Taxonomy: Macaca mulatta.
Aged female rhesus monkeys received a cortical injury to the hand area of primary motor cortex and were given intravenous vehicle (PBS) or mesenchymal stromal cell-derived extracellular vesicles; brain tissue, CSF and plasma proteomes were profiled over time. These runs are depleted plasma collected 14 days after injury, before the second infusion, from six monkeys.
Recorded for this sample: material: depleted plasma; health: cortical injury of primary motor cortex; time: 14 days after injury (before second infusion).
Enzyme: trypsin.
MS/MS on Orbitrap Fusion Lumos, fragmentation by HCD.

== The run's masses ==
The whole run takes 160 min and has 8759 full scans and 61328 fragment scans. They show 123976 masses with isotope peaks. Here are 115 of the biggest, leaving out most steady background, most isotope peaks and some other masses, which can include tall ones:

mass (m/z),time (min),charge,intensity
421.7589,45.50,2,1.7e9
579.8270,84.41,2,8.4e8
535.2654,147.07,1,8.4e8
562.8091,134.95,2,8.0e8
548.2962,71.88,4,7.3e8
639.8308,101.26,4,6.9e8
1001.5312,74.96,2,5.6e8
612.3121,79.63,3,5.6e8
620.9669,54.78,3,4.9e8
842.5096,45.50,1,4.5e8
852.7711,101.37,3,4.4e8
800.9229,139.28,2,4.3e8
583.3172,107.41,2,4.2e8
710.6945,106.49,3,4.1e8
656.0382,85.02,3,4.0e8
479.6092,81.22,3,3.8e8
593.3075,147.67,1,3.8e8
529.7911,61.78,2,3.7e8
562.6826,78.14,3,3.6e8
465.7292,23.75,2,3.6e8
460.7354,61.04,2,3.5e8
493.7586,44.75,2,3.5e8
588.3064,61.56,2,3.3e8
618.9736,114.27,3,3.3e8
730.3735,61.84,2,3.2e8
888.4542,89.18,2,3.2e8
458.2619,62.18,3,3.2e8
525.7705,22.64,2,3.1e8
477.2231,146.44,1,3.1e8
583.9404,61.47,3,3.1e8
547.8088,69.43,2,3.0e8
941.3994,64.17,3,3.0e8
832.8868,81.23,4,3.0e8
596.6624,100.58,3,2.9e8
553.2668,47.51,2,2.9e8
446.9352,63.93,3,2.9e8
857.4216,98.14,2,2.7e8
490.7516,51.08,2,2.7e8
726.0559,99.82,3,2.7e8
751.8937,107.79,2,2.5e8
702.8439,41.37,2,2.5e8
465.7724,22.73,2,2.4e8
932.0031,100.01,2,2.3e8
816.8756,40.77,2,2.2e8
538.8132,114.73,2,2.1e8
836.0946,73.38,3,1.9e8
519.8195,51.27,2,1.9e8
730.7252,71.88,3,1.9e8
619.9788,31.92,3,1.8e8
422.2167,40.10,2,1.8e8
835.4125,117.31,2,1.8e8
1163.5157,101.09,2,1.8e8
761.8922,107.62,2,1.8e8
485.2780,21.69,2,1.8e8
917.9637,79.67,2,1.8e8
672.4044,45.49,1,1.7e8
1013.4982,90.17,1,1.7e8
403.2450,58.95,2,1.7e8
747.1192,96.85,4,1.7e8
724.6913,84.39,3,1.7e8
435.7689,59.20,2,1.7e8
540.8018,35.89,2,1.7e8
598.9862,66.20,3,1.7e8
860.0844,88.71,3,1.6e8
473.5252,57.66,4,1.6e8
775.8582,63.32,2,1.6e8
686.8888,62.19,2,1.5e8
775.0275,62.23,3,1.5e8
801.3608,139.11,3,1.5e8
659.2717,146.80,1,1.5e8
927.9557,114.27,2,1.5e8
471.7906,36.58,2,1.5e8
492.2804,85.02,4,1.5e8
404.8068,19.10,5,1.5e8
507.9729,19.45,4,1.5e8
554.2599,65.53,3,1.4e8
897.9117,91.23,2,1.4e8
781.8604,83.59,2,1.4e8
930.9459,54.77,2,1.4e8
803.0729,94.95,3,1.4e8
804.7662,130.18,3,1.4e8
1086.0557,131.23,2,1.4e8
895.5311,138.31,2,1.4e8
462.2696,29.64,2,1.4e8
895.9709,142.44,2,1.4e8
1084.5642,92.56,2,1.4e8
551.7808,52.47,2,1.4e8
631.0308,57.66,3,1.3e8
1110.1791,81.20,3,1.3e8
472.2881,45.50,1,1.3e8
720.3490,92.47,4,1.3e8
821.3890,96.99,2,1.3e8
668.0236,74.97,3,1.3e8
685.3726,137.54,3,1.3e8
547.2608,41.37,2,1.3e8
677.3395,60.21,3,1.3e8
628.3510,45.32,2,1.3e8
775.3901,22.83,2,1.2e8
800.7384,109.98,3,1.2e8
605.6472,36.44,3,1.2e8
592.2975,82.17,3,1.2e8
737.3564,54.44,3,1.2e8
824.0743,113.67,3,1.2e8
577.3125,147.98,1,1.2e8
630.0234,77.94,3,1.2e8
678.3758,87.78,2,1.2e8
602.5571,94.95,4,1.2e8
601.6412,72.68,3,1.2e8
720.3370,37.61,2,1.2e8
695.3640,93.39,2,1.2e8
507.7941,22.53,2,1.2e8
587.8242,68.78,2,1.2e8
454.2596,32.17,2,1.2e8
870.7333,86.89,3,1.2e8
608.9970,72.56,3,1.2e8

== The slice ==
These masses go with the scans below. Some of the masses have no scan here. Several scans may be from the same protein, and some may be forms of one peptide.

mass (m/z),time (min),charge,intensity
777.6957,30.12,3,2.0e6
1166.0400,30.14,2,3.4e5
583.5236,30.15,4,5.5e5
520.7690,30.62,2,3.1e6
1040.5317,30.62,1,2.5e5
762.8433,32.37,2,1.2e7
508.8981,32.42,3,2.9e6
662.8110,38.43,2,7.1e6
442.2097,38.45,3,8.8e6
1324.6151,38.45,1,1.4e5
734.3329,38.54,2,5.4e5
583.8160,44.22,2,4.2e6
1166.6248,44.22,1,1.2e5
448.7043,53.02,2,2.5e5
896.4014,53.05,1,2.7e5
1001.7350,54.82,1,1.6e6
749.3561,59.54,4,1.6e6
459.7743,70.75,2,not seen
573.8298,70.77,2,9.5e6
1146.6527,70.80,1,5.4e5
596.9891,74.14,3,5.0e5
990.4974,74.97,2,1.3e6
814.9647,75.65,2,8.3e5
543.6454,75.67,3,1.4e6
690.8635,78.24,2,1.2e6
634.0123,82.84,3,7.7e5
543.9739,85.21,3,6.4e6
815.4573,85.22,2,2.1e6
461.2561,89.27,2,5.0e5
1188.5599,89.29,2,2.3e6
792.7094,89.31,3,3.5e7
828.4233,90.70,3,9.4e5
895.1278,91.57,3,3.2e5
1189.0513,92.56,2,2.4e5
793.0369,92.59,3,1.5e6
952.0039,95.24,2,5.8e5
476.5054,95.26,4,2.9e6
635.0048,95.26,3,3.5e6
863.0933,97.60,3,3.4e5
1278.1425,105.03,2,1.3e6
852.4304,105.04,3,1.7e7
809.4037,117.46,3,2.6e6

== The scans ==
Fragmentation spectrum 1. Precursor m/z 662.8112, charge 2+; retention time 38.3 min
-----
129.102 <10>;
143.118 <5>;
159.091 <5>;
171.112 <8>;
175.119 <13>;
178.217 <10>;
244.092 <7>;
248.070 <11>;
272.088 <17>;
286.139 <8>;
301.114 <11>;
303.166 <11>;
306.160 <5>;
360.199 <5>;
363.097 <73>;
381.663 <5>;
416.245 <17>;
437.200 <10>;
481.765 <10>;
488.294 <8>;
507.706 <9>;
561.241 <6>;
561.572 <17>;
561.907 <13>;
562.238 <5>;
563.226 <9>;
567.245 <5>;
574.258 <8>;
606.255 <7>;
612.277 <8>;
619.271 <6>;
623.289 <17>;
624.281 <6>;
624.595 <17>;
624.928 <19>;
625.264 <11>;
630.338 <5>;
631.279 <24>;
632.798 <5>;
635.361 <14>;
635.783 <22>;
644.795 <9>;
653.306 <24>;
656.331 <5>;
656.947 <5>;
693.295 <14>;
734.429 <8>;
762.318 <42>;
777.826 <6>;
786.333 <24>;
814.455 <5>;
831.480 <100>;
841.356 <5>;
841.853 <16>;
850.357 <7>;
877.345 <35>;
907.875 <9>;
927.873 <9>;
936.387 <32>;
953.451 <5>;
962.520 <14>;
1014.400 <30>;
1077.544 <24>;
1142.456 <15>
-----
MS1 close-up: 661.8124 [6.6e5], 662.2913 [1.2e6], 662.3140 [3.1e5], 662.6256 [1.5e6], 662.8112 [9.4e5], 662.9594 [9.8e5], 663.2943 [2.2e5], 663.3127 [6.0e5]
ID: SC[Carbamidomethyl]DMPVFKNAR - 99%
Annotated peaks: 175.119 y1, 360.199 y3, 488.294 y4, 635.361 y5, 734.429 y6, 831.480 y7, 416.245 y7^2, 962.520 y8, 481.765 y8^2, 1077.544 y9, 248.070 b2, 363.097 b3, 814.455 y7-NH3, 567.245 b10-NH3^2

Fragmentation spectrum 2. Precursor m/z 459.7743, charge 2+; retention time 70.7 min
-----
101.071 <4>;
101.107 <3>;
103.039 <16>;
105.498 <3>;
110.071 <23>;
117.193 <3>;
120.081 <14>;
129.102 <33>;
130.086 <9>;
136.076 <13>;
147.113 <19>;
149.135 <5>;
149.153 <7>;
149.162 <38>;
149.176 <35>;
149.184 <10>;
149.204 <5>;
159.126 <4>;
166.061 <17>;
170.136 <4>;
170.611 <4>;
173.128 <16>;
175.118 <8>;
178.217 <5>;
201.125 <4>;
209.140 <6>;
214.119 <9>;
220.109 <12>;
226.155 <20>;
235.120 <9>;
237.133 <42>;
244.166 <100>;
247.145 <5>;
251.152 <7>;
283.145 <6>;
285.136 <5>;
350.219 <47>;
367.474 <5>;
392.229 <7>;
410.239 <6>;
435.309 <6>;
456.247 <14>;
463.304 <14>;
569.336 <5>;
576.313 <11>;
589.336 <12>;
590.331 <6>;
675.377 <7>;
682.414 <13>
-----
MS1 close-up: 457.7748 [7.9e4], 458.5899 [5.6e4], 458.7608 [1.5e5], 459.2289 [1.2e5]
ID: VHLLPDPK - 99%
Annotated peaks: 147.113 y1, 244.166 y2, 456.247 y4, 569.336 y5, 682.414 y6, 410.239 y7^2, 237.133 b2, 350.219 b3, 463.304 b4, 675.377 b6, 129.102 y1-H2O, 130.086 y1-NH3, 226.155 y2-H2O, 209.140 a2, 435.309 a4, 251.152 HL internal, 101.107 immonium K, 110.071 immonium H

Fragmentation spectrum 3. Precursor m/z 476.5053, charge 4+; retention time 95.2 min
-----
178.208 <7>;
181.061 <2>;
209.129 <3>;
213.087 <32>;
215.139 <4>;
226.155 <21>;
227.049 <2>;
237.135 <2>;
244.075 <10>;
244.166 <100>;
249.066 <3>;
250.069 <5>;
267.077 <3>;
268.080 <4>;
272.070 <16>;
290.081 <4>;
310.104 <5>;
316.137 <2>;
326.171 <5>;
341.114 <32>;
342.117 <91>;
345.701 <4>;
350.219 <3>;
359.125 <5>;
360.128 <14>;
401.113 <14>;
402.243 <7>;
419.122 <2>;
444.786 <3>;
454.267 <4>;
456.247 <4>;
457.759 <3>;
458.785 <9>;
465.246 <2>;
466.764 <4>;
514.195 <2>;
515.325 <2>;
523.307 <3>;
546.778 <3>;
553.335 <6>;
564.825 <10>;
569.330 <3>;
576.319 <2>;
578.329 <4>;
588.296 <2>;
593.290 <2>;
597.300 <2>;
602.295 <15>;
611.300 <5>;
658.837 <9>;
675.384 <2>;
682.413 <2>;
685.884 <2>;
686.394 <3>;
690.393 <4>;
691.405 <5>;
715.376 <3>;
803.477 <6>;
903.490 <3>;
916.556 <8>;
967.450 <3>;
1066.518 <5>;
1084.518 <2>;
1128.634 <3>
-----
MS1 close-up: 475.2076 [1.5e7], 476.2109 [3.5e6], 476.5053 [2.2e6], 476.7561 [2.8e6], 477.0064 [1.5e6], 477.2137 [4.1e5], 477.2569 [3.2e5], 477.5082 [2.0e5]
Compared with scan 2, this peptide measures about 984.46 Da heavier. Recurring here: that scan's y2, y4, y5 and y6.
ID: EC[Carbamidomethyl]ELPKIDVHLLPDPK - 99%
Annotated peaks: 244.166 y2, 456.247 y4, 569.330 y5, 682.413 y6, 686.394 y12^2, 290.081 b2, 419.122 b3, 611.300 b10^2, 226.155 y2-H2O, 1128.634 y10-H2O, 564.825 y10-H2O^2, 272.070 b2-H2O, 401.113 b3-H2O, 514.195 b4-H2O, 967.450 b8-H2O, 1066.518 b9-H2O, 602.295 b10-H2O^2, 658.837 b11-H2O^2, 715.376 b12-H2O^2, 326.171 LPD internal, 350.219 VHL internal, 454.267 PKID internal, 465.246 IDVH internal, 553.335 PKIDV internal, 690.393 PKIDVH internal

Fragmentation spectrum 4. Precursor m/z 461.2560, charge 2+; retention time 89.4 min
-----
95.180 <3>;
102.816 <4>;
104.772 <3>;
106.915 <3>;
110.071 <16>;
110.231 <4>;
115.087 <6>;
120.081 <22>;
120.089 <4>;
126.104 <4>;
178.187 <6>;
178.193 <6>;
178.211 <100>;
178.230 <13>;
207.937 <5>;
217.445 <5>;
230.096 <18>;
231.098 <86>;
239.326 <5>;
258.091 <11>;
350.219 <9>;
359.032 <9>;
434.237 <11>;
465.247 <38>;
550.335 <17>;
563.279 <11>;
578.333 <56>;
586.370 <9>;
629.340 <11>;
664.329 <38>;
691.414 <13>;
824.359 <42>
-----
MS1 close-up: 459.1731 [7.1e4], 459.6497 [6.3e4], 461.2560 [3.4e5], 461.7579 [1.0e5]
ID: IDVHLLPD - 30% / something else - 70%
Annotated peaks: 231.098 y2, 465.247 b4, 578.333 b5, 691.414 b6, 550.335 a5, 350.219 VHL internal, 110.071 immonium H

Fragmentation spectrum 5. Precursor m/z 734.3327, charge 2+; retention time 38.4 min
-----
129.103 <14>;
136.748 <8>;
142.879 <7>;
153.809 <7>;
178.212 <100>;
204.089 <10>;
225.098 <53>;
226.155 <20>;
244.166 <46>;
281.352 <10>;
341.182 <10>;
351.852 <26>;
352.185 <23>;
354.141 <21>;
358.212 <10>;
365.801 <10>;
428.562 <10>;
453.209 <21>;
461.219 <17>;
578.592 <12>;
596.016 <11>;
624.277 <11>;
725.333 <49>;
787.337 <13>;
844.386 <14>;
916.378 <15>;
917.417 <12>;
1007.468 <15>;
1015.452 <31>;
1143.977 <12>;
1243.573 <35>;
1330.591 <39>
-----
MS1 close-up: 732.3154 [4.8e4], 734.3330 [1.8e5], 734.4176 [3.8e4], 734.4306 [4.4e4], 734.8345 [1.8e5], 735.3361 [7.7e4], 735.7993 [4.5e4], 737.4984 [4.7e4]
ID: HSEVVEYYCNPK - 99%
Annotated peaks: 244.166 y2, 358.212 y3, 461.219 y4, 624.277 y5, 787.337 y6, 916.378 y7, 1015.452 y8, 1243.573 y10, 1330.591 y11, 225.098 b2, 354.141 b3, 453.209 b4, 844.386 b7, 129.103 y1-H2O, 226.155 y2-H2O, 341.182 y3-NH3, 725.333 prec-H2O^2

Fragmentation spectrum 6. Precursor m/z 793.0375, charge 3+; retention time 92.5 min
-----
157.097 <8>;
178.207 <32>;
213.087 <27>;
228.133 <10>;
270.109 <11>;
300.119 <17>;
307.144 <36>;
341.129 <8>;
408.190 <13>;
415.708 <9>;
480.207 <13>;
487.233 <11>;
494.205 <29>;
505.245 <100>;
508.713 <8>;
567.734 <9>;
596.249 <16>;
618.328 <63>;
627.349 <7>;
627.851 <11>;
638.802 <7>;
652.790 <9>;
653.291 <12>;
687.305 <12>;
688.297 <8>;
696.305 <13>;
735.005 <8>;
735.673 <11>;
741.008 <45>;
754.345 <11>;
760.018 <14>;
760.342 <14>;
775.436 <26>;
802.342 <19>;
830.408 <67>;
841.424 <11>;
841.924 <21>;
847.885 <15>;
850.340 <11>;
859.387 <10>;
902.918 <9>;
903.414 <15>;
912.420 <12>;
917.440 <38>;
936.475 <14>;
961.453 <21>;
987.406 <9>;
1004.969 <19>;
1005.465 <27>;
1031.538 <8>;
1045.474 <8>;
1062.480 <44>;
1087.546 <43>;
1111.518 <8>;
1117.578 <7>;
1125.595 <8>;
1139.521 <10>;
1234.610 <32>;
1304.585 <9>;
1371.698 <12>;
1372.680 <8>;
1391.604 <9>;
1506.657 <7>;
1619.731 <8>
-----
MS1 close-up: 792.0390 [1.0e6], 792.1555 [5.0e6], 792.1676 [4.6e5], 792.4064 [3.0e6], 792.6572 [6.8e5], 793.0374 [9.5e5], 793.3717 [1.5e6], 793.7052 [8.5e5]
ID: VGPN[Deamidated]SVQC[Carbamidomethyl]YHFGLSPDLPTC[Carbamidomethyl]K - 95%
Annotated peaks: 307.144 y2, 408.190 y3, 505.245 y4, 618.328 y5, 830.408 y7, 415.708 y7^2, 917.440 y8, 1087.546 y10, 1234.610 y11, 847.885 y14^2, 961.453 y16^2, 1004.969 y17^2, 1062.480 y18^2, 741.008 y19^3, 1139.521 y20^2, 760.018 y20^3, 157.097 b2, 487.233 y4-H2O, 902.918 y15-H2O^2, 213.087 PN[Deamidated] internal, 228.133 VQ internal, 270.109 GPN[Deamidated] internal, 300.119 PN[Deamidated]S internal, 903.414 y15-H2O^2 M+1, 1005.465 y17^2 M+1

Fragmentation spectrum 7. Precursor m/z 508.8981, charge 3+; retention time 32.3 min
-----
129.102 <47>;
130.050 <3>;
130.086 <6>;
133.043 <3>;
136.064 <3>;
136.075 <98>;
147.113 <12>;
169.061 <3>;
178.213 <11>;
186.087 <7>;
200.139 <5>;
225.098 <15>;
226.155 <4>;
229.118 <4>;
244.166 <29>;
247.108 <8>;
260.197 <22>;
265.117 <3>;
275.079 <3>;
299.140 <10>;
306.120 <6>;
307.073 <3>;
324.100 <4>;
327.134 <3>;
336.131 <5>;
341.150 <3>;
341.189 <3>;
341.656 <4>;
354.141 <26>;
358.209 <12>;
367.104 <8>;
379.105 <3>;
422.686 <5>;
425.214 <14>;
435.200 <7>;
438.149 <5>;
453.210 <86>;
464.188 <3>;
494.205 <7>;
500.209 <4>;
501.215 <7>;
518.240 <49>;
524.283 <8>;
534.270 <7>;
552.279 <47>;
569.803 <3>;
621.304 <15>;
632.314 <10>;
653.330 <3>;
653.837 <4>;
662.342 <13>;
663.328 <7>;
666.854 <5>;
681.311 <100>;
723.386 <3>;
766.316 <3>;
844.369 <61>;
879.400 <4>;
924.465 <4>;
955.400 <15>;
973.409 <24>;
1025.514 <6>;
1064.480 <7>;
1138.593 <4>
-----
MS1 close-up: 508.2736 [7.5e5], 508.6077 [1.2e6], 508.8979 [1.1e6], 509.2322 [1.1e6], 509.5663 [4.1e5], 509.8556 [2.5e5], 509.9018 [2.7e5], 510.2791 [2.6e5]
Relative to scan 5, the neutral mass is about 57.02 Da heavier. Recurring here: that scan's b2, b3, b4, y2 and y3. Moved by the same mass: scan 5's y4 to 518.240, y7 to 973.409.
ID: HSEVVEYYC[Carbamidomethyl]NPK - 99%
Annotated peaks: 147.113 y1, 244.166 y2, 358.209 y3, 518.240 y4, 422.686 y6^2, 973.409 y7, 225.098 b2, 354.141 b3, 453.210 b4, 552.279 b5, 129.102 y1-H2O, 130.086 y1-NH3, 226.155 y2-H2O, 501.215 y4-NH3, 955.400 y7-H2O, 336.131 b3-H2O, 435.200 b4-H2O, 534.270 b5-H2O, 425.214 a4, 524.283 a5, 229.118 EV internal, 275.079 C[Carbamidomethyl]N internal, 299.140 YY-CO internal, 324.100 YC[Carbamidomethyl] internal, 327.134 YY internal, 133.043 immonium C(cam), 136.075 immonium Y

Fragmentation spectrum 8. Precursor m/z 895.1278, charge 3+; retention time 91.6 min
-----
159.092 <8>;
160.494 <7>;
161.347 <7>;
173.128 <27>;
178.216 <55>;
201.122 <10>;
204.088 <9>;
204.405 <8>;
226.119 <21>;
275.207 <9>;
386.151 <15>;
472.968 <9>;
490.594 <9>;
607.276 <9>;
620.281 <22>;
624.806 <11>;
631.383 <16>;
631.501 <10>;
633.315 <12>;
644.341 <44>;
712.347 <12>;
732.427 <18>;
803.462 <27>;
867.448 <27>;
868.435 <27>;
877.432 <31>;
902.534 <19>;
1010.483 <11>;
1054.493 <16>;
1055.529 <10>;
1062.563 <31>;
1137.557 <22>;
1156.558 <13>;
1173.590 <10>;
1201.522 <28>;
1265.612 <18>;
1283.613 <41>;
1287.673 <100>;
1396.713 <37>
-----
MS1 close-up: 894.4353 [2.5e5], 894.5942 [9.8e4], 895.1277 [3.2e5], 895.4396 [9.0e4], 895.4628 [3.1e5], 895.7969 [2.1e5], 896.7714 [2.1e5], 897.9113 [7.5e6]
ID: SITC[Carbamidomethyl]IHGVWTQLPQC[Carbamidomethyl]VATDQLKK - 99%
Annotated peaks: 275.207 y2, 631.383 y5, 732.427 y6, 803.462 y7, 902.534 y8, 1062.563 y9, 1287.673 y11, 644.341 y11^2, 201.122 b2, 712.347 b6, 868.435 b8, 1283.613 b11, 1396.713 b12, 1173.590 y10-NH3, 1137.557 b10-H2O, 1265.612 b11-H2O, 633.315 b11-H2O^2, 173.128 a2, 226.119 PQ internal, 386.151 PQC[Carbamidomethyl] internal, 159.092 immonium W

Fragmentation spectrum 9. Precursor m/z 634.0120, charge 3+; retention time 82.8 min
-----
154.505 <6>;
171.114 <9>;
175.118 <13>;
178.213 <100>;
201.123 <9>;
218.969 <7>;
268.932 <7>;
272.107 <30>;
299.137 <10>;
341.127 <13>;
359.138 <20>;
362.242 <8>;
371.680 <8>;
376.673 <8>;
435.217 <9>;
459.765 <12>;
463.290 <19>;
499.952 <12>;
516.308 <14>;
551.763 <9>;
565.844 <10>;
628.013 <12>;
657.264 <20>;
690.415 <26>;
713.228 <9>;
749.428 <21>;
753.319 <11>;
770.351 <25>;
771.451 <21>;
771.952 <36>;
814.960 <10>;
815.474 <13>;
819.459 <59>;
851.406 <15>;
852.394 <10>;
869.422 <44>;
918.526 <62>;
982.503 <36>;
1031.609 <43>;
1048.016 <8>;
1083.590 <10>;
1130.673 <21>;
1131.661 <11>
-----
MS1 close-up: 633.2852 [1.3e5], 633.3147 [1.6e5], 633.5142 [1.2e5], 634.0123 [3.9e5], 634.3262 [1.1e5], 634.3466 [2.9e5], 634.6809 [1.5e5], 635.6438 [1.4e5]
ID: C[Pyro-carbamidomethyl]KSPNSIVIVENLTSKK - 75% / something else - 25%
Annotated peaks: 362.242 y3, 463.290 y4, 690.415 y6, 819.459 y7, 918.526 y8, 459.765 y8^2, 1031.609 y9, 516.308 y9^2, 1130.673 y10, 565.844 y10^2, 771.451 y14^2, 814.960 y15^2, 272.107 b2, 359.138 b3, 657.264 b6, 770.351 b7, 869.422 b8, 435.217 b8^2, 982.503 b9, 341.127 b3-H2O, 753.319 b7-NH3, 376.673 b7-H2O^2, 851.406 b8-H2O, 852.394 b8-NH3, 628.013 prec-H2O^3, 201.123 SI internal, 299.137 SPN internal, 771.952 y14^2 M+1

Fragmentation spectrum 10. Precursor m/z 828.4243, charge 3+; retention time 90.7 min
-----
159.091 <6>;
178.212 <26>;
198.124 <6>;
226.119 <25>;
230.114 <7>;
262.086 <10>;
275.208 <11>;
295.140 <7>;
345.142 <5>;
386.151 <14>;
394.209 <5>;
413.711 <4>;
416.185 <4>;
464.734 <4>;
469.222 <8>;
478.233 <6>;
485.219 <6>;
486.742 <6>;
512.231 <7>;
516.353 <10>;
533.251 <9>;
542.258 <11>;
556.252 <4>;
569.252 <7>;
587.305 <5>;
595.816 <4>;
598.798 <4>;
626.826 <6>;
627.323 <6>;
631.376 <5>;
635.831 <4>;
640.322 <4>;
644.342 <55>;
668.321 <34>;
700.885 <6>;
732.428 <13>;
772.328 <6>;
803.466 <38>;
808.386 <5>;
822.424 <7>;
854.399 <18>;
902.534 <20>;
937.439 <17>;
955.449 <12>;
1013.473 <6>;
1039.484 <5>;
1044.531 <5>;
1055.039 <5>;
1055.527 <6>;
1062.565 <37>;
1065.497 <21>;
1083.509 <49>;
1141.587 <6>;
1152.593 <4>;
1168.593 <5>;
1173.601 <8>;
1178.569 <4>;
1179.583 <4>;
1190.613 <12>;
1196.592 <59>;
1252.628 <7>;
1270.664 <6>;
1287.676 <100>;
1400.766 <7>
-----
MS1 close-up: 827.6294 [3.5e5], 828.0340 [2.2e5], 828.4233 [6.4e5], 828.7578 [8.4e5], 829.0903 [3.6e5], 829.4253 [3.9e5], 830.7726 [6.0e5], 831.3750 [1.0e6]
Against scan 8, this peptide measures about 200.11 Da lighter. The peaks in common include that scan's y2, y5, y6, y7, y8, y9, y11 and y11^2. Moved by the same mass: scan 8's b6 to 512.231 (b4 here), b8 to 668.321 (b6 here), b11 to 1083.509 (b9 here), b12 to 1196.592 (b10 here).
ID: TC[Carbamidomethyl]IHGVWTQLPQC[Carbamidomethyl]VATDQLKK - 99%
Annotated peaks: 275.208 y2, 516.353 y4, 631.376 y5, 732.428 y6, 803.466 y7, 902.534 y8, 1062.565 y9, 595.816 y10^2, 1287.676 y11, 644.342 y11^2, 1400.766 y12, 700.885 y12^2, 262.086 b2, 512.231 b4, 569.252 b5, 668.321 b6, 854.399 b7, 955.449 b8, 478.233 b8^2, 1083.509 b9, 542.258 b9^2, 1196.592 b10, 598.798 b10^2, 1173.601 y10-NH3, 587.305 y10-NH3^2, 635.831 y11-NH3^2, 937.439 b8-H2O, 469.222 b8-H2O^2, 1065.497 b9-H2O, 533.251 b9-H2O^2, 1039.484 b18-H2O^2, 640.322 a6, 1168.593 a10, 822.424 prec-H2O^3, 198.124 PQ-CO internal, 226.119 PQ internal, 230.114 TQ internal, 345.142 TDQ internal, 386.151 PQC[Carbamidomethyl] internal, 485.219 PQC[Carbamidomethyl]V internal, 159.091 immonium W

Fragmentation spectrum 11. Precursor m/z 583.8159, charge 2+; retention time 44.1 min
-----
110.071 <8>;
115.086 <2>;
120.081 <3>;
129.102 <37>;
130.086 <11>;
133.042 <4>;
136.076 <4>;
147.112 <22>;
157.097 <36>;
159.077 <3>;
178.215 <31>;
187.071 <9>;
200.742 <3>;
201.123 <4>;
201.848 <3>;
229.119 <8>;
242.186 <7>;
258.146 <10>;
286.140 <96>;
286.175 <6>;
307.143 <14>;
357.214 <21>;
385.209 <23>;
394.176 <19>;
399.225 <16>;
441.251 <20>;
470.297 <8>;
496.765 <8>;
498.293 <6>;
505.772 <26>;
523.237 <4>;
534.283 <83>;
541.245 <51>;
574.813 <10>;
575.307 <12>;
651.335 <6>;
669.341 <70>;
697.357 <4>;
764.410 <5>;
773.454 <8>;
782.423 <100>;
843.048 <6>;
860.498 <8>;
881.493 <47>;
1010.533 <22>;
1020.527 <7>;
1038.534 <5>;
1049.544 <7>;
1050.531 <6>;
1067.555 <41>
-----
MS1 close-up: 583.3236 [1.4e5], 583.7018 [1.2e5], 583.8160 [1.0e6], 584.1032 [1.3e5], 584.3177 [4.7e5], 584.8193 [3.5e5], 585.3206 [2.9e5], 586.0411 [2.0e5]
ID: VGEVLKFSC[Carbamidomethyl]K - 99%
Annotated peaks: 147.112 y1, 307.143 y2, 394.176 y3, 541.245 y4, 669.341 y5, 782.423 y6, 881.493 y7, 441.251 y7^2, 1010.533 y8, 505.772 y8^2, 1067.555 y9, 534.283 y9^2, 157.097 b2, 286.140 b3, 385.209 b4, 498.293 b5, 773.454 b7, 860.498 b8, 1020.527 b9, 130.086 y1-NH3, 523.237 y4-H2O, 651.335 y5-H2O, 764.410 y6-H2O, 496.765 y8-H2O^2, 1049.544 y9-H2O, 1050.531 y9-NH3, 129.102 a2, 258.146 a3, 357.214 a4, 470.297 a5, 574.813 prec-H2O^2, 575.307 prec-NH3^2, 159.077 GE-CO internal, 187.071 GE internal, 201.123 EV-CO internal, 229.119 EV internal, 242.186 LK internal, 399.225 GEVL internal, 120.081 immonium F, 133.042 immonium C(cam)

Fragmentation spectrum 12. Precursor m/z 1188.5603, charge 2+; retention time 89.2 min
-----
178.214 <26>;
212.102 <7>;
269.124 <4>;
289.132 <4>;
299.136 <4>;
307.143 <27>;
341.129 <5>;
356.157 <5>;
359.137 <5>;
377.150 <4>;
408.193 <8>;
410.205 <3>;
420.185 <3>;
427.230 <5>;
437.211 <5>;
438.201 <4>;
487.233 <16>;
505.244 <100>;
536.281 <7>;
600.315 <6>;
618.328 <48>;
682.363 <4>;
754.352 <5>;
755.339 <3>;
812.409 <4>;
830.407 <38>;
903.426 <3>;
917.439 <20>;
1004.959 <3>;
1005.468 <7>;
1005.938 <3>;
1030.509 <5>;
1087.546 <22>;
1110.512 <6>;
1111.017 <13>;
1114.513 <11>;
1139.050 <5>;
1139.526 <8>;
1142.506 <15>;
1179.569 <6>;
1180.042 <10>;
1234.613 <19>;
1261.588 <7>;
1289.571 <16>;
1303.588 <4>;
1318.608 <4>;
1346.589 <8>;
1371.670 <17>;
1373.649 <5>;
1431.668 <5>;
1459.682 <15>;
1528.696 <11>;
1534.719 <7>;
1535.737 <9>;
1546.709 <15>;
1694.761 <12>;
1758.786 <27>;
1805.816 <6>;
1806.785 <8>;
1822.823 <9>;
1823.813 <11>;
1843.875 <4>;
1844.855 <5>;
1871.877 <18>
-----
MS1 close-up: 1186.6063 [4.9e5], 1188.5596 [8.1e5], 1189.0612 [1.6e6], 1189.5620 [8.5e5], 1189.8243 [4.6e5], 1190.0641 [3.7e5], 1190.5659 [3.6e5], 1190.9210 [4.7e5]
Relative to scan 6, this peptide measures about 0.98 Da lighter. The peaks in common include scan 6's y3, y4, y5, y7, y8, y10, y11 and y17^2.
ID: VGPNSVQC[Carbamidomethyl]YHFGLSPDLPTC[Carbamidomethyl]K - 99%
Annotated peaks: 307.143 y2, 408.193 y3, 505.244 y4, 618.328 y5, 830.407 y7, 917.439 y8, 1087.546 y10, 1234.613 y11, 1371.670 y12, 1694.761 y14, 1822.823 y15, 1004.959 y17^2, 1110.512 y19^2, 1142.506 b10, 1289.571 b11, 1346.589 b12, 1459.682 b13, 1546.709 b14, 1758.786 b16, 1871.877 b17, 289.132 y2-H2O, 487.233 y4-H2O, 600.315 y5-H2O, 437.211 b5-H2O, 438.201 b5-NH3, 536.281 b6-H2O, 1528.696 b14-H2O, 1114.513 a10, 1843.875 a17, 1180.042 prec-NH3^2, 212.102 PN internal, 269.124 GPN internal, 299.136 PNS internal, 341.129 PTC[Carbamidomethyl]-H2O internal, 356.157 GPNS internal, 359.137 PTC[Carbamidomethyl] internal, 1005.468 y17^2 M+1, 1111.017 y19^2 M+1, 1823.813 y15 M+1

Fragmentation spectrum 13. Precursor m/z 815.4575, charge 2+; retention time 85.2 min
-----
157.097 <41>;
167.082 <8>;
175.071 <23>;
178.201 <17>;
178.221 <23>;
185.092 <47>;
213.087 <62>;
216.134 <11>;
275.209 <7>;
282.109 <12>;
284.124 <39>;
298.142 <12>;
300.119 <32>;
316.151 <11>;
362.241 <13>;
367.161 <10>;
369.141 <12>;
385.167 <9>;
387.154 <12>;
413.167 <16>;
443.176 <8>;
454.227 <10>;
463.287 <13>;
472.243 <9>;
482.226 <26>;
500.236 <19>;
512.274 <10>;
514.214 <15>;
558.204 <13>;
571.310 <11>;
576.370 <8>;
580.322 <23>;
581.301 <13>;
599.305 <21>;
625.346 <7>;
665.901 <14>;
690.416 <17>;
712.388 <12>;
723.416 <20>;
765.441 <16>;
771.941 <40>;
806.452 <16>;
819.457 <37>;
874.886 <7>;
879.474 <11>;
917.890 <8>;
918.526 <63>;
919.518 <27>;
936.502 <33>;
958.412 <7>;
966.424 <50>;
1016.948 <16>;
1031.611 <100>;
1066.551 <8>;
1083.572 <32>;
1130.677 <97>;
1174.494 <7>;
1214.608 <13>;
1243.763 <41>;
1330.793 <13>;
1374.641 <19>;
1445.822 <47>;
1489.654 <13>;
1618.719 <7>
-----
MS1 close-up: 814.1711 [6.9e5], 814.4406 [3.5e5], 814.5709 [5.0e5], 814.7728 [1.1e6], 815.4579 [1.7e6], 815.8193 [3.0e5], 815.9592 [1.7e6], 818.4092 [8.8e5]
ID: SPN[Deamidated]SIVIVENLTSKK - 99%
Annotated peaks: 275.209 y2, 362.241 y3, 463.287 y4, 576.370 y5, 690.416 y6, 819.457 y7, 918.526 y8, 1031.611 y9, 1130.677 y10, 1243.763 y11, 1330.793 y12, 665.901 y12^2, 1445.822 y13, 723.416 y13^2, 771.941 y14^2, 185.092 b2, 300.119 b3, 387.154 b4, 500.236 b5, 599.305 b6, 712.388 b7, 167.082 b2-H2O, 282.109 b3-H2O, 369.141 b4-H2O, 482.226 b5-H2O, 157.097 a2, 472.243 a5, 571.310 a6, 806.452 prec-H2O^2, 213.087 PN[Deamidated] internal, 216.134 SK internal, 298.142 N[Deamidated]SI-H2O internal, 316.151 N[Deamidated]SI internal, 512.274 PN[Deamidated]SIV internal

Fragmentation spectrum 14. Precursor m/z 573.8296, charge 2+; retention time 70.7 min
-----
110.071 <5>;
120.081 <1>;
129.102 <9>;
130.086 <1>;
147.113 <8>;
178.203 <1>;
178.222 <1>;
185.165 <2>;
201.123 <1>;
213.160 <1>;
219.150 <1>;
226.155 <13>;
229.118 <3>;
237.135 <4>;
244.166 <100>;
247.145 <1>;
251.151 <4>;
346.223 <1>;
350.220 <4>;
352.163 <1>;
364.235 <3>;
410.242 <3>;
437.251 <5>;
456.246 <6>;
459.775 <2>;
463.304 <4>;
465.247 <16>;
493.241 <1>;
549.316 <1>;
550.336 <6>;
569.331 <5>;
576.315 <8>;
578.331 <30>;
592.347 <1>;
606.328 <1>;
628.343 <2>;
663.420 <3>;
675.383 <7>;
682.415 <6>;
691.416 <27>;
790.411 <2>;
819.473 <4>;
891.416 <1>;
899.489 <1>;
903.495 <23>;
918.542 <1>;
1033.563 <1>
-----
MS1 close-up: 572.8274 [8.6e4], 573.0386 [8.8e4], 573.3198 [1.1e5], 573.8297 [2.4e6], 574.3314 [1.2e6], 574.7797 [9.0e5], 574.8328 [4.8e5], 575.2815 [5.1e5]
Against scan 2, the neutral mass is about 228.11 Da heavier. The peaks in common include that scan's y1, y2, y4, y5, y6 and y7^2. Moved by the same mass: that scan's b2 to 465.247 (b4 here), b3 to 578.331 (b5 here), b4 to 691.416 (b6 here), b6 to 903.495 (b8 here).
ID: IDVHLLPDPK - 99%
Annotated peaks: 147.113 y1, 244.166 y2, 456.246 y4, 569.331 y5, 682.415 y6, 819.473 y7, 410.242 y7^2, 918.542 y8, 459.775 y8^2, 1033.563 y9, 229.118 b2, 465.247 b4, 578.331 b5, 691.416 b6, 903.495 b8, 129.102 y1-H2O, 130.086 y1-NH3, 226.155 y2-H2O, 201.123 a2, 437.251 a4, 550.336 a5, 663.420 a6, 237.135 VH internal, 251.151 HL internal, 350.220 VHL internal, 352.163 DVH internal, 364.235 HLL internal, 463.304 VHLL internal, 110.071 immonium H

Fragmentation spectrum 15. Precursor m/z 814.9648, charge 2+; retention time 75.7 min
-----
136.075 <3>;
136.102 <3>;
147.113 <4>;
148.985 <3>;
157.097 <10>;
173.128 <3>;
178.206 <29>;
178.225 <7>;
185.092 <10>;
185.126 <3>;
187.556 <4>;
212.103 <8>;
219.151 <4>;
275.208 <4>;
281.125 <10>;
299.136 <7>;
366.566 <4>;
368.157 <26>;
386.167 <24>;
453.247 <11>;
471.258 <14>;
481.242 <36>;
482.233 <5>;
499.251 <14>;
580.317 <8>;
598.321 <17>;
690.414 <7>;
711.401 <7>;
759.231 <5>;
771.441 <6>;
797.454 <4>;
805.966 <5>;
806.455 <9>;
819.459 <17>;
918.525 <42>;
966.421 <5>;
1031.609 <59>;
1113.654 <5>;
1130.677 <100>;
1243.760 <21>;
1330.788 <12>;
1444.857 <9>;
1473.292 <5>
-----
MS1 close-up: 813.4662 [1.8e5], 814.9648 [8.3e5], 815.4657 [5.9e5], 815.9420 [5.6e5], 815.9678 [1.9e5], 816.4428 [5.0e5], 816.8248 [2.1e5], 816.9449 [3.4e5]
Compared with scan 13, this peptide measures about 0.99 Da lighter. Recurring here: that scan's y2, y6, y7, y8, y9, y10, y11 and y12. Moved by the same mass: that scan's b3 to 299.136, b4 to 386.167, b5 to 499.251, b6 to 598.321, b7 to 711.401.
ID: SPNSIVIVENLTSKK - 99%
Annotated peaks: 147.113 y1, 275.208 y2, 690.414 y6, 819.459 y7, 918.525 y8, 1031.609 y9, 1130.677 y10, 1243.760 y11, 1330.788 y12, 771.441 y14^2, 185.092 b2, 299.136 b3, 386.167 b4, 499.251 b5, 598.321 b6, 711.401 b7, 1113.654 y10-NH3, 281.125 b3-H2O, 368.157 b4-H2O, 481.242 b5-H2O, 580.317 b6-H2O, 157.097 a2, 471.258 a5, 805.966 prec-H2O^2, 806.455 prec-NH3^2, 212.103 PN internal

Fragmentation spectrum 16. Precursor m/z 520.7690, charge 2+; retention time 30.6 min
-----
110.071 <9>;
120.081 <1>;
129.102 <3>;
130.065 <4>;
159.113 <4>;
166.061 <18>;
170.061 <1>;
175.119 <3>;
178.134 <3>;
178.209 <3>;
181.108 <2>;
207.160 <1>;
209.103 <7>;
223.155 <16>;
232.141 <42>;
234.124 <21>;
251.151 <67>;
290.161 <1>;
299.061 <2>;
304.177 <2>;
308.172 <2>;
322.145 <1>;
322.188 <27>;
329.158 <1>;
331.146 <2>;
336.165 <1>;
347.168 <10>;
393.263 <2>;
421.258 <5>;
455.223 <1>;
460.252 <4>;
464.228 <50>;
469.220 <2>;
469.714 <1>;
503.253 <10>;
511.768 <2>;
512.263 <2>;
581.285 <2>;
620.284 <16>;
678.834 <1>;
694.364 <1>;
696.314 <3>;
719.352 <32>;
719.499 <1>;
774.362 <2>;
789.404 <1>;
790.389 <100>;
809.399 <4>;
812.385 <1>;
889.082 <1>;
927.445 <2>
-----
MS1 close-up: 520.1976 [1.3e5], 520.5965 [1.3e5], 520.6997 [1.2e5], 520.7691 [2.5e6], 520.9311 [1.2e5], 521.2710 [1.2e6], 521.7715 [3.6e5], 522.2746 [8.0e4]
ID: LHAVC[Carbamidomethyl]IN[Deamidated]GR - 99%
Annotated peaks: 175.119 y1, 232.141 y2, 347.168 y3, 460.252 y4, 620.284 y5, 719.352 y6, 790.389 y7, 927.445 y8, 464.228 y8^2, 251.151 b2, 322.188 b3, 421.258 b4, 581.285 b5, 809.399 b7, 329.158 y3-H2O, 304.177 b3-H2O, 223.155 a2, 393.263 a4, 511.768 prec-H2O^2, 181.108 HA-CO internal, 209.103 HA internal, 308.172 HAV internal, 331.146 AVC[Carbamidomethyl] internal, 110.071 immonium H

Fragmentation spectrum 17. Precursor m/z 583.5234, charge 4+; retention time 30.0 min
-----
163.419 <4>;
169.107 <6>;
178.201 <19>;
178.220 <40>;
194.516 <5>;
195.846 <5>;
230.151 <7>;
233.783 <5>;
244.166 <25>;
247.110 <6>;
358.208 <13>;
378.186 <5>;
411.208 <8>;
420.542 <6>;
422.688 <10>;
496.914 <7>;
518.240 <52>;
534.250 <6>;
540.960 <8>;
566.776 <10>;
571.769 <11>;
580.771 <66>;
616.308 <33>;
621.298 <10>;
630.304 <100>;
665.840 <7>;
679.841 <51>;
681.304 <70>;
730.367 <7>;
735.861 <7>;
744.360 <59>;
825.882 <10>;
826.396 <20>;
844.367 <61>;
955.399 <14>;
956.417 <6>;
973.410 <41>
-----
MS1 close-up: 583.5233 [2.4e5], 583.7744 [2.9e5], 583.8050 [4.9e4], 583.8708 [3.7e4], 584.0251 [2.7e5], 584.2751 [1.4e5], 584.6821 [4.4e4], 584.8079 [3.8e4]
Relative to scan 7, the neutral mass is about 806.39 Da heavier. Recurring here: that scan's y2, y3, y4, y6^2 and y7.
ID: TKEEYRHSEVVEYYC[Carbamidomethyl]NPK - 99%
Annotated peaks: 244.166 y2, 358.208 y3, 518.240 y4, 681.304 y5, 844.367 y6, 422.688 y6^2, 973.410 y7, 230.151 b2, 580.771 b9^2, 630.304 b10^2, 420.542 b10^3, 679.841 b11^2, 744.360 b12^2, 955.399 y7-H2O, 571.769 b9-H2O^2, 621.298 b10-H2O^2

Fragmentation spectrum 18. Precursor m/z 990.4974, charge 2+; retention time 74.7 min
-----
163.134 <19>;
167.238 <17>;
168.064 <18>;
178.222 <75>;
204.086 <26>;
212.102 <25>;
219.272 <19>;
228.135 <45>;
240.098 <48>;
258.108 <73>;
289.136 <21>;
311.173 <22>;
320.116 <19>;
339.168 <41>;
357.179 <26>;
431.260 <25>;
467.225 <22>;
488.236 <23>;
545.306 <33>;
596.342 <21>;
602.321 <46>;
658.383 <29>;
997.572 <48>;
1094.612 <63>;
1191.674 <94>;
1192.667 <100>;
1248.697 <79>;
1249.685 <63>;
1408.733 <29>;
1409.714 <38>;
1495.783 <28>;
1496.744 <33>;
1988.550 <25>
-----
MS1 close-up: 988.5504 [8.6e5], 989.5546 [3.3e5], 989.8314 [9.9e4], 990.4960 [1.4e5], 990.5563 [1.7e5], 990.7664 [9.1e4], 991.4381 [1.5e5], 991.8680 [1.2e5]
ID: unknown

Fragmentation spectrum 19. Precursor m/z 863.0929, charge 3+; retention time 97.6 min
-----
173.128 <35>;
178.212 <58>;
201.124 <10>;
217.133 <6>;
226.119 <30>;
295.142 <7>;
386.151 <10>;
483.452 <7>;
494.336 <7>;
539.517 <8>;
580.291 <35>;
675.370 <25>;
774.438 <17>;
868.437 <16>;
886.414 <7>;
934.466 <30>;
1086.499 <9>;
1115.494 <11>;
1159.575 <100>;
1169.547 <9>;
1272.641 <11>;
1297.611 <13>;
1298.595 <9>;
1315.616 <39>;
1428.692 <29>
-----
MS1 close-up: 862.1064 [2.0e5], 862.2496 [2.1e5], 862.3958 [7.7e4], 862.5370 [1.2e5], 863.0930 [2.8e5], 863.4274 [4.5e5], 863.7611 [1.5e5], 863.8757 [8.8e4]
ID: SITC[Carbamidomethyl]IHGVW[Dioxidation]TQLPQC[Carbamidomethyl]VATDQLK - 40% / something else - 60%
Annotated peaks: 675.370 y6, 774.438 y7, 934.466 y8, 1159.575 y10, 580.291 y10^2, 1272.641 y11, 201.124 b2, 868.437 b8, 1086.499 b9, 1315.616 b11, 1428.692 b12, 1169.547 b10-H2O, 1297.611 b11-H2O, 1298.595 b11-NH3, 173.128 a2, 226.119 PQ internal, 386.151 PQC[Carbamidomethyl] internal

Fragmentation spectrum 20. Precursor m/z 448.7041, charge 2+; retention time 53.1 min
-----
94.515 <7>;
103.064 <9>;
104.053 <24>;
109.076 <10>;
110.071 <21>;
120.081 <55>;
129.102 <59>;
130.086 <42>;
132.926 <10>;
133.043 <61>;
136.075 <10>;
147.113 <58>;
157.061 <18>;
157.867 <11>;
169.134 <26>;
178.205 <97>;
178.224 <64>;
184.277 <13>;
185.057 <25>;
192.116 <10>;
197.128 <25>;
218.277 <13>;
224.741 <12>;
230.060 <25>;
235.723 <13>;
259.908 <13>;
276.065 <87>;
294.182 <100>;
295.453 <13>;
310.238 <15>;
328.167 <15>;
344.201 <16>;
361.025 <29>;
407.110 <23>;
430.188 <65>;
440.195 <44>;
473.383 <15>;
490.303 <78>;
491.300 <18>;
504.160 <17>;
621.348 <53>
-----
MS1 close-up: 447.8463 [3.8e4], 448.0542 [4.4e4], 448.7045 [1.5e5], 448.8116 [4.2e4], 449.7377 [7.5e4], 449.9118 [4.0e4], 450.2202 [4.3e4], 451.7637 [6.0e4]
ID: C[Carbamidomethyl]DMPVFK - 95%
Annotated peaks: 147.113 y1, 294.182 y2, 490.303 y4, 621.348 y5, 276.065 b2, 407.110 b3, 504.160 b4, 129.102 y1-H2O, 130.086 y1-NH3, 133.043 a1, 440.195 prec-NH3^2, 169.134 PV-CO internal, 197.128 PV internal, 328.167 MPV internal, 104.053 immonium M, 120.081 immonium F

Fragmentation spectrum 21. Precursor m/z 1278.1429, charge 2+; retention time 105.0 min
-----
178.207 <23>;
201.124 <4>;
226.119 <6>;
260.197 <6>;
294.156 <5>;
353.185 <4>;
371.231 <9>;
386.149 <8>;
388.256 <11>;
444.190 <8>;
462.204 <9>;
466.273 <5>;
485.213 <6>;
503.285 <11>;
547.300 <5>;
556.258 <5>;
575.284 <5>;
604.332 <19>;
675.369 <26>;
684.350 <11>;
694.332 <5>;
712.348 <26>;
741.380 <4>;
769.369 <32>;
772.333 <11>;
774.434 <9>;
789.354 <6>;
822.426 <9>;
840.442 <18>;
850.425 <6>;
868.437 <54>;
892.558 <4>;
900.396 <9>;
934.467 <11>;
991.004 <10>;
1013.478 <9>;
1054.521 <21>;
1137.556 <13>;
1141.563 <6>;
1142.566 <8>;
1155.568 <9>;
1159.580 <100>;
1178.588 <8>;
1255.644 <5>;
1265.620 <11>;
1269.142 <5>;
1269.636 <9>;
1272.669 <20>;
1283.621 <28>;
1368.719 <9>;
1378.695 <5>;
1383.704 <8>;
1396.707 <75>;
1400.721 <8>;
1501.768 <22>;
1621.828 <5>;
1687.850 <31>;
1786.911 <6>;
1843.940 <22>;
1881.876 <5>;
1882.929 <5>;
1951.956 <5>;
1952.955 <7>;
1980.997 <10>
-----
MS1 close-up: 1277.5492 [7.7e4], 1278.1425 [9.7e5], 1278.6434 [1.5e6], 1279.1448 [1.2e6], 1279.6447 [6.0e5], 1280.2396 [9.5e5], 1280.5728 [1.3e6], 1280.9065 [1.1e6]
Compared with scan 8, this peptide measures about 128.09 Da lighter. Recurring here: that scan's b2, b6, b8, b11 and b12. Shifted by that mass: that scan's y5 to 503.285 (y4 here), y6 to 604.332 (y5 here), y7 to 675.369 (y6 here), y8 to 774.434 (y7 here), y9 to 934.467 (y8 here).
ID: SITC[Carbamidomethyl]IHGVWTQLPQC[Carbamidomethyl]VATDQLK - 99%
Annotated peaks: 260.197 y2, 388.256 y3, 503.285 y4, 604.332 y5, 675.369 y6, 774.434 y7, 934.467 y8, 1159.580 y10, 1272.669 y11, 1400.721 y12, 1501.768 y13, 1687.850 y14, 1786.911 y15, 1843.940 y16, 1980.997 y17, 991.004 y17^2, 201.124 b2, 462.204 b4, 575.284 b5, 712.348 b6, 769.369 b7, 868.437 b8, 1054.521 b9, 1155.568 b10, 1283.621 b11, 1396.707 b12, 1621.828 b14, 1951.956 b17, 371.231 y3-NH3, 1141.563 y10-H2O, 1142.566 y10-NH3, 1255.644 y11-NH3, 1383.704 y12-NH3, 444.190 b4-H2O, 694.332 b6-H2O, 850.425 b8-H2O, 1137.556 b10-H2O, 1265.620 b11-H2O, 1378.695 b12-H2O, 684.350 a6, 840.442 a8, 1368.719 a12, 1269.142 prec-H2O^2, 1269.636 prec-NH3^2, 226.119 PQ internal, 294.156 HGV internal, 386.149 PQC[Carbamidomethyl] internal, 556.258 PQC[Carbamidomethyl]VA internal, 1952.955 b17 M+1

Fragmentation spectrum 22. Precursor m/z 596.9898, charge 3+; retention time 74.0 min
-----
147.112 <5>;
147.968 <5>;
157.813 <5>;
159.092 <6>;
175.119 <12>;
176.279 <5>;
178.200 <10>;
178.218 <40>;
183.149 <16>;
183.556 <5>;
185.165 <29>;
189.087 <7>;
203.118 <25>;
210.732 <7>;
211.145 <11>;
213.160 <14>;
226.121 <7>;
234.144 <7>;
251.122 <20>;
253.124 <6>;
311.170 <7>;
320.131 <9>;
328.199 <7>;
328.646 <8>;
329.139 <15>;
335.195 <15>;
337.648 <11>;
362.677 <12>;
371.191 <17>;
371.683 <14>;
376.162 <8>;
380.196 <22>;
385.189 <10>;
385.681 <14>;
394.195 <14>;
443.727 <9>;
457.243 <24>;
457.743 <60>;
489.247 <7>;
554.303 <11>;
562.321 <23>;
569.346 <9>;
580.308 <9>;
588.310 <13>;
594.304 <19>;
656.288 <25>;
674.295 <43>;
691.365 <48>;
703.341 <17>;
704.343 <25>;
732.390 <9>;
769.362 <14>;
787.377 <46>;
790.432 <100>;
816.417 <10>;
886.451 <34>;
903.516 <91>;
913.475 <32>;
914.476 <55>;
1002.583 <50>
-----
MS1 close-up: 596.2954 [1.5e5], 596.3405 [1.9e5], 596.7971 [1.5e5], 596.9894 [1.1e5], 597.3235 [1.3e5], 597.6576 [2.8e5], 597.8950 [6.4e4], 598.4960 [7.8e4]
ID: C[Carbamidomethyl]KSPNSIVIVENLTSK - 99%
Annotated peaks: 147.112 y1, 234.144 y2, 335.195 y3, 562.321 y5, 691.365 y6, 790.432 y7, 903.516 y8, 1002.583 y9, 376.162 b3, 674.295 b6, 337.648 b6^2, 787.377 b7, 394.195 b7^2, 886.451 b8, 443.727 b8^2, 159.092 y3-H2O^2, 656.288 b6-H2O, 328.646 b6-H2O^2, 329.139 b6-NH3^2, 769.362 b7-H2O, 385.189 b7-H2O^2, 385.681 b7-NH3^2, 185.165 IV-CO internal, 189.087 TS internal, 213.160 IV internal

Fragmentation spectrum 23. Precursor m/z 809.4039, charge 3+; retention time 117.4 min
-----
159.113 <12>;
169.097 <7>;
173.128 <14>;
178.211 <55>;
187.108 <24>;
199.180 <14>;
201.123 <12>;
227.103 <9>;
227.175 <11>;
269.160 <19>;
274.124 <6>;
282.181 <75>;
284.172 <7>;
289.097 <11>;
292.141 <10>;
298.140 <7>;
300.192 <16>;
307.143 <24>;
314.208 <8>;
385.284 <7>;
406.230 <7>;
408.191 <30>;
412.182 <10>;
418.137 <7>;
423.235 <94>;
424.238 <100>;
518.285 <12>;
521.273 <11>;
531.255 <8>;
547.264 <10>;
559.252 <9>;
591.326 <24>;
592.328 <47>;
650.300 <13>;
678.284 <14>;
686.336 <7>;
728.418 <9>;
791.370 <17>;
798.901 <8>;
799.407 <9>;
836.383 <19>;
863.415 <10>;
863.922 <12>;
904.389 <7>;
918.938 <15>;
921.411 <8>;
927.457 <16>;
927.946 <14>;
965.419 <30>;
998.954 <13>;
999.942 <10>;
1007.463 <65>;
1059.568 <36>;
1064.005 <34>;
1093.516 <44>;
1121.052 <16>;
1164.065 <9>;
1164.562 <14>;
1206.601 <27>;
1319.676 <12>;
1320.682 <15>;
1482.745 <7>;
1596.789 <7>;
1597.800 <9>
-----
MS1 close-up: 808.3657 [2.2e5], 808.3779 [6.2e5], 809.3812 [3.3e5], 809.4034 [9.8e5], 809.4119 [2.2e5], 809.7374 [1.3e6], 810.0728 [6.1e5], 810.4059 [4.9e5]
ID: VSLLC[Carbamidomethyl]QENYLIKEGEEITC[Carbamidomethyl]K - 99%
Annotated peaks: 307.143 y2, 408.191 y3, 521.273 y4, 836.383 y7, 965.419 y8, 1093.516 y9, 547.264 y9^2, 1206.601 y10, 1319.676 y11, 1482.745 y12, 1596.789 y13, 798.901 y13^2, 863.415 y14^2, 927.457 y15^2, 1007.463 y16^2, 1064.005 y17^2, 1164.065 y19^2, 187.108 b2, 300.192 b3, 918.938 y15-NH3^2, 998.954 y16-NH3^2, 169.097 b2-H2O, 282.181 b3-H2O, 159.113 a2, 173.128 SL-CO internal, 199.180 LL-CO internal, 201.123 SL internal, 227.175 LL internal, 274.124 LC[Carbamidomethyl] internal, 289.097 C[Carbamidomethyl]Q internal, 314.208 SLL internal, 418.137 C[Carbamidomethyl]QE internal, 799.407 y13^2 M+1, 863.922 y14^2 M+1, 1164.562 y19^2 M+1, 1320.682 y11 M+1, 1597.800 y13 M+1

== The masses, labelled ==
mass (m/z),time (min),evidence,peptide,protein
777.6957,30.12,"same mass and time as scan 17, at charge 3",TKEEYRHSEVVEYYC[Carbamidomethyl]NPK,CFH
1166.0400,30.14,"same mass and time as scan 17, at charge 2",TKEEYRHSEVVEYYC[Carbamidomethyl]NPK,CFH
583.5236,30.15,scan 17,TKEEYRHSEVVEYYC[Carbamidomethyl]NPK,CFH
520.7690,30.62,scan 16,LHAVC[Carbamidomethyl]IN[Deamidated]GR,CFH
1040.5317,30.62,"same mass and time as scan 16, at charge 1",LHAVC[Carbamidomethyl]IN[Deamidated]GR,CFH
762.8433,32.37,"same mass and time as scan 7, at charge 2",HSEVVEYYC[Carbamidomethyl]NPK,CFH
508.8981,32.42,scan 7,HSEVVEYYC[Carbamidomethyl]NPK,CFH
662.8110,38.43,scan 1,SC[Carbamidomethyl]DMPVFKNAR,CFH
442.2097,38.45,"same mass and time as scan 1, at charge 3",SC[Carbamidomethyl]DMPVFKNAR,CFH
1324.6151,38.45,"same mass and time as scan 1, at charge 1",SC[Carbamidomethyl]DMPVFKNAR,CFH
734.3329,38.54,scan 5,HSEVVEYYCNPK,CFH
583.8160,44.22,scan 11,VGEVLKFSC[Carbamidomethyl]K,CFH
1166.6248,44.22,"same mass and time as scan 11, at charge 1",VGEVLKFSC[Carbamidomethyl]K,CFH
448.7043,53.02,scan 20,C[Carbamidomethyl]DMPVFK,CFH
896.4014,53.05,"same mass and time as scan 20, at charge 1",C[Carbamidomethyl]DMPVFK,CFH
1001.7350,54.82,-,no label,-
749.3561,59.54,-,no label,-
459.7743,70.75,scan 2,VHLLPDPK,CFH
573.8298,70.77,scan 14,IDVHLLPDPK,CFH
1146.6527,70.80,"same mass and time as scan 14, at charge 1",IDVHLLPDPK,CFH
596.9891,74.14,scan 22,C[Carbamidomethyl]KSPNSIVIVENLTSK,CFH
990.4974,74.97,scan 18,no label,-
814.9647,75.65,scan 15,SPNSIVIVENLTSKK,CFH
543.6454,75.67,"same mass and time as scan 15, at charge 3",SPNSIVIVENLTSKK,CFH
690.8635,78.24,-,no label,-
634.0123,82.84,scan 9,C[Pyro-carbamidomethyl]KSPNSIVIVENLTSKK (uncertain),"CFH, if the peptide is right"
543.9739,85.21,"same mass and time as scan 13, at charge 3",SPN[Deamidated]SIVIVENLTSKK,CFH
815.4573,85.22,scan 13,SPN[Deamidated]SIVIVENLTSKK,CFH
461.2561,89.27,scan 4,IDVHLLPD (only a guess),"CFH, if the peptide is right"
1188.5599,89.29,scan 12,VGPNSVQC[Carbamidomethyl]YHFGLSPDLPTC[Carbamidomethyl]K,CFH
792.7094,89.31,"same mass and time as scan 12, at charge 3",VGPNSVQC[Carbamidomethyl]YHFGLSPDLPTC[Carbamidomethyl]K,CFH
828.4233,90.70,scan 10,TC[Carbamidomethyl]IHGVWTQLPQC[Carbamidomethyl]VATDQLKK,CFH
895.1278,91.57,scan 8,SITC[Carbamidomethyl]IHGVWTQLPQC[Carbamidomethyl]VATDQLKK,CFH
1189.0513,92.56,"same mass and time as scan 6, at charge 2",VGPN[Deamidated]SVQC[Carbamidomethyl]YHFGLSPDLPTC[Carbamidomethyl]K,CFH
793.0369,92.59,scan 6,VGPN[Deamidated]SVQC[Carbamidomethyl]YHFGLSPDLPTC[Carbamidomethyl]K,CFH
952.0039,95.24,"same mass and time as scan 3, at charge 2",EC[Carbamidomethyl]ELPKIDVHLLPDPK,CFH
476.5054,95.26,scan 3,EC[Carbamidomethyl]ELPKIDVHLLPDPK,CFH
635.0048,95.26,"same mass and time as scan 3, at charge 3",EC[Carbamidomethyl]ELPKIDVHLLPDPK,CFH
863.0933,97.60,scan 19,SITC[Carbamidomethyl]IHGVW[Dioxidation]TQLPQC[Carbamidomethyl]VATDQLK (only a guess),"CFH, if the peptide is right"
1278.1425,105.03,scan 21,SITC[Carbamidomethyl]IHGVWTQLPQC[Carbamidomethyl]VATDQLK,CFH
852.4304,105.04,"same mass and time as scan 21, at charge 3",SITC[Carbamidomethyl]IHGVWTQLPQC[Carbamidomethyl]VATDQLK,CFH
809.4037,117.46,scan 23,VSLLC[Carbamidomethyl]QENYLIKEGEEITC[Carbamidomethyl]K,CFH

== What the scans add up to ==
- Scans 1, 2, 3, 5, 6, 7, 8, 10, 11, 12, 13, 14, 15, 16, 17, 20, 21, 22 and 23: 16 peptides of Complement factor H (CFH, H9H3P6). These scans cover residues 508-518, 568-583, 589-598, 604-624, 645-662, 730-769, 788-796 and 835-854 of its 1235 residues. Scans 4, 9 and 19 may belong here too.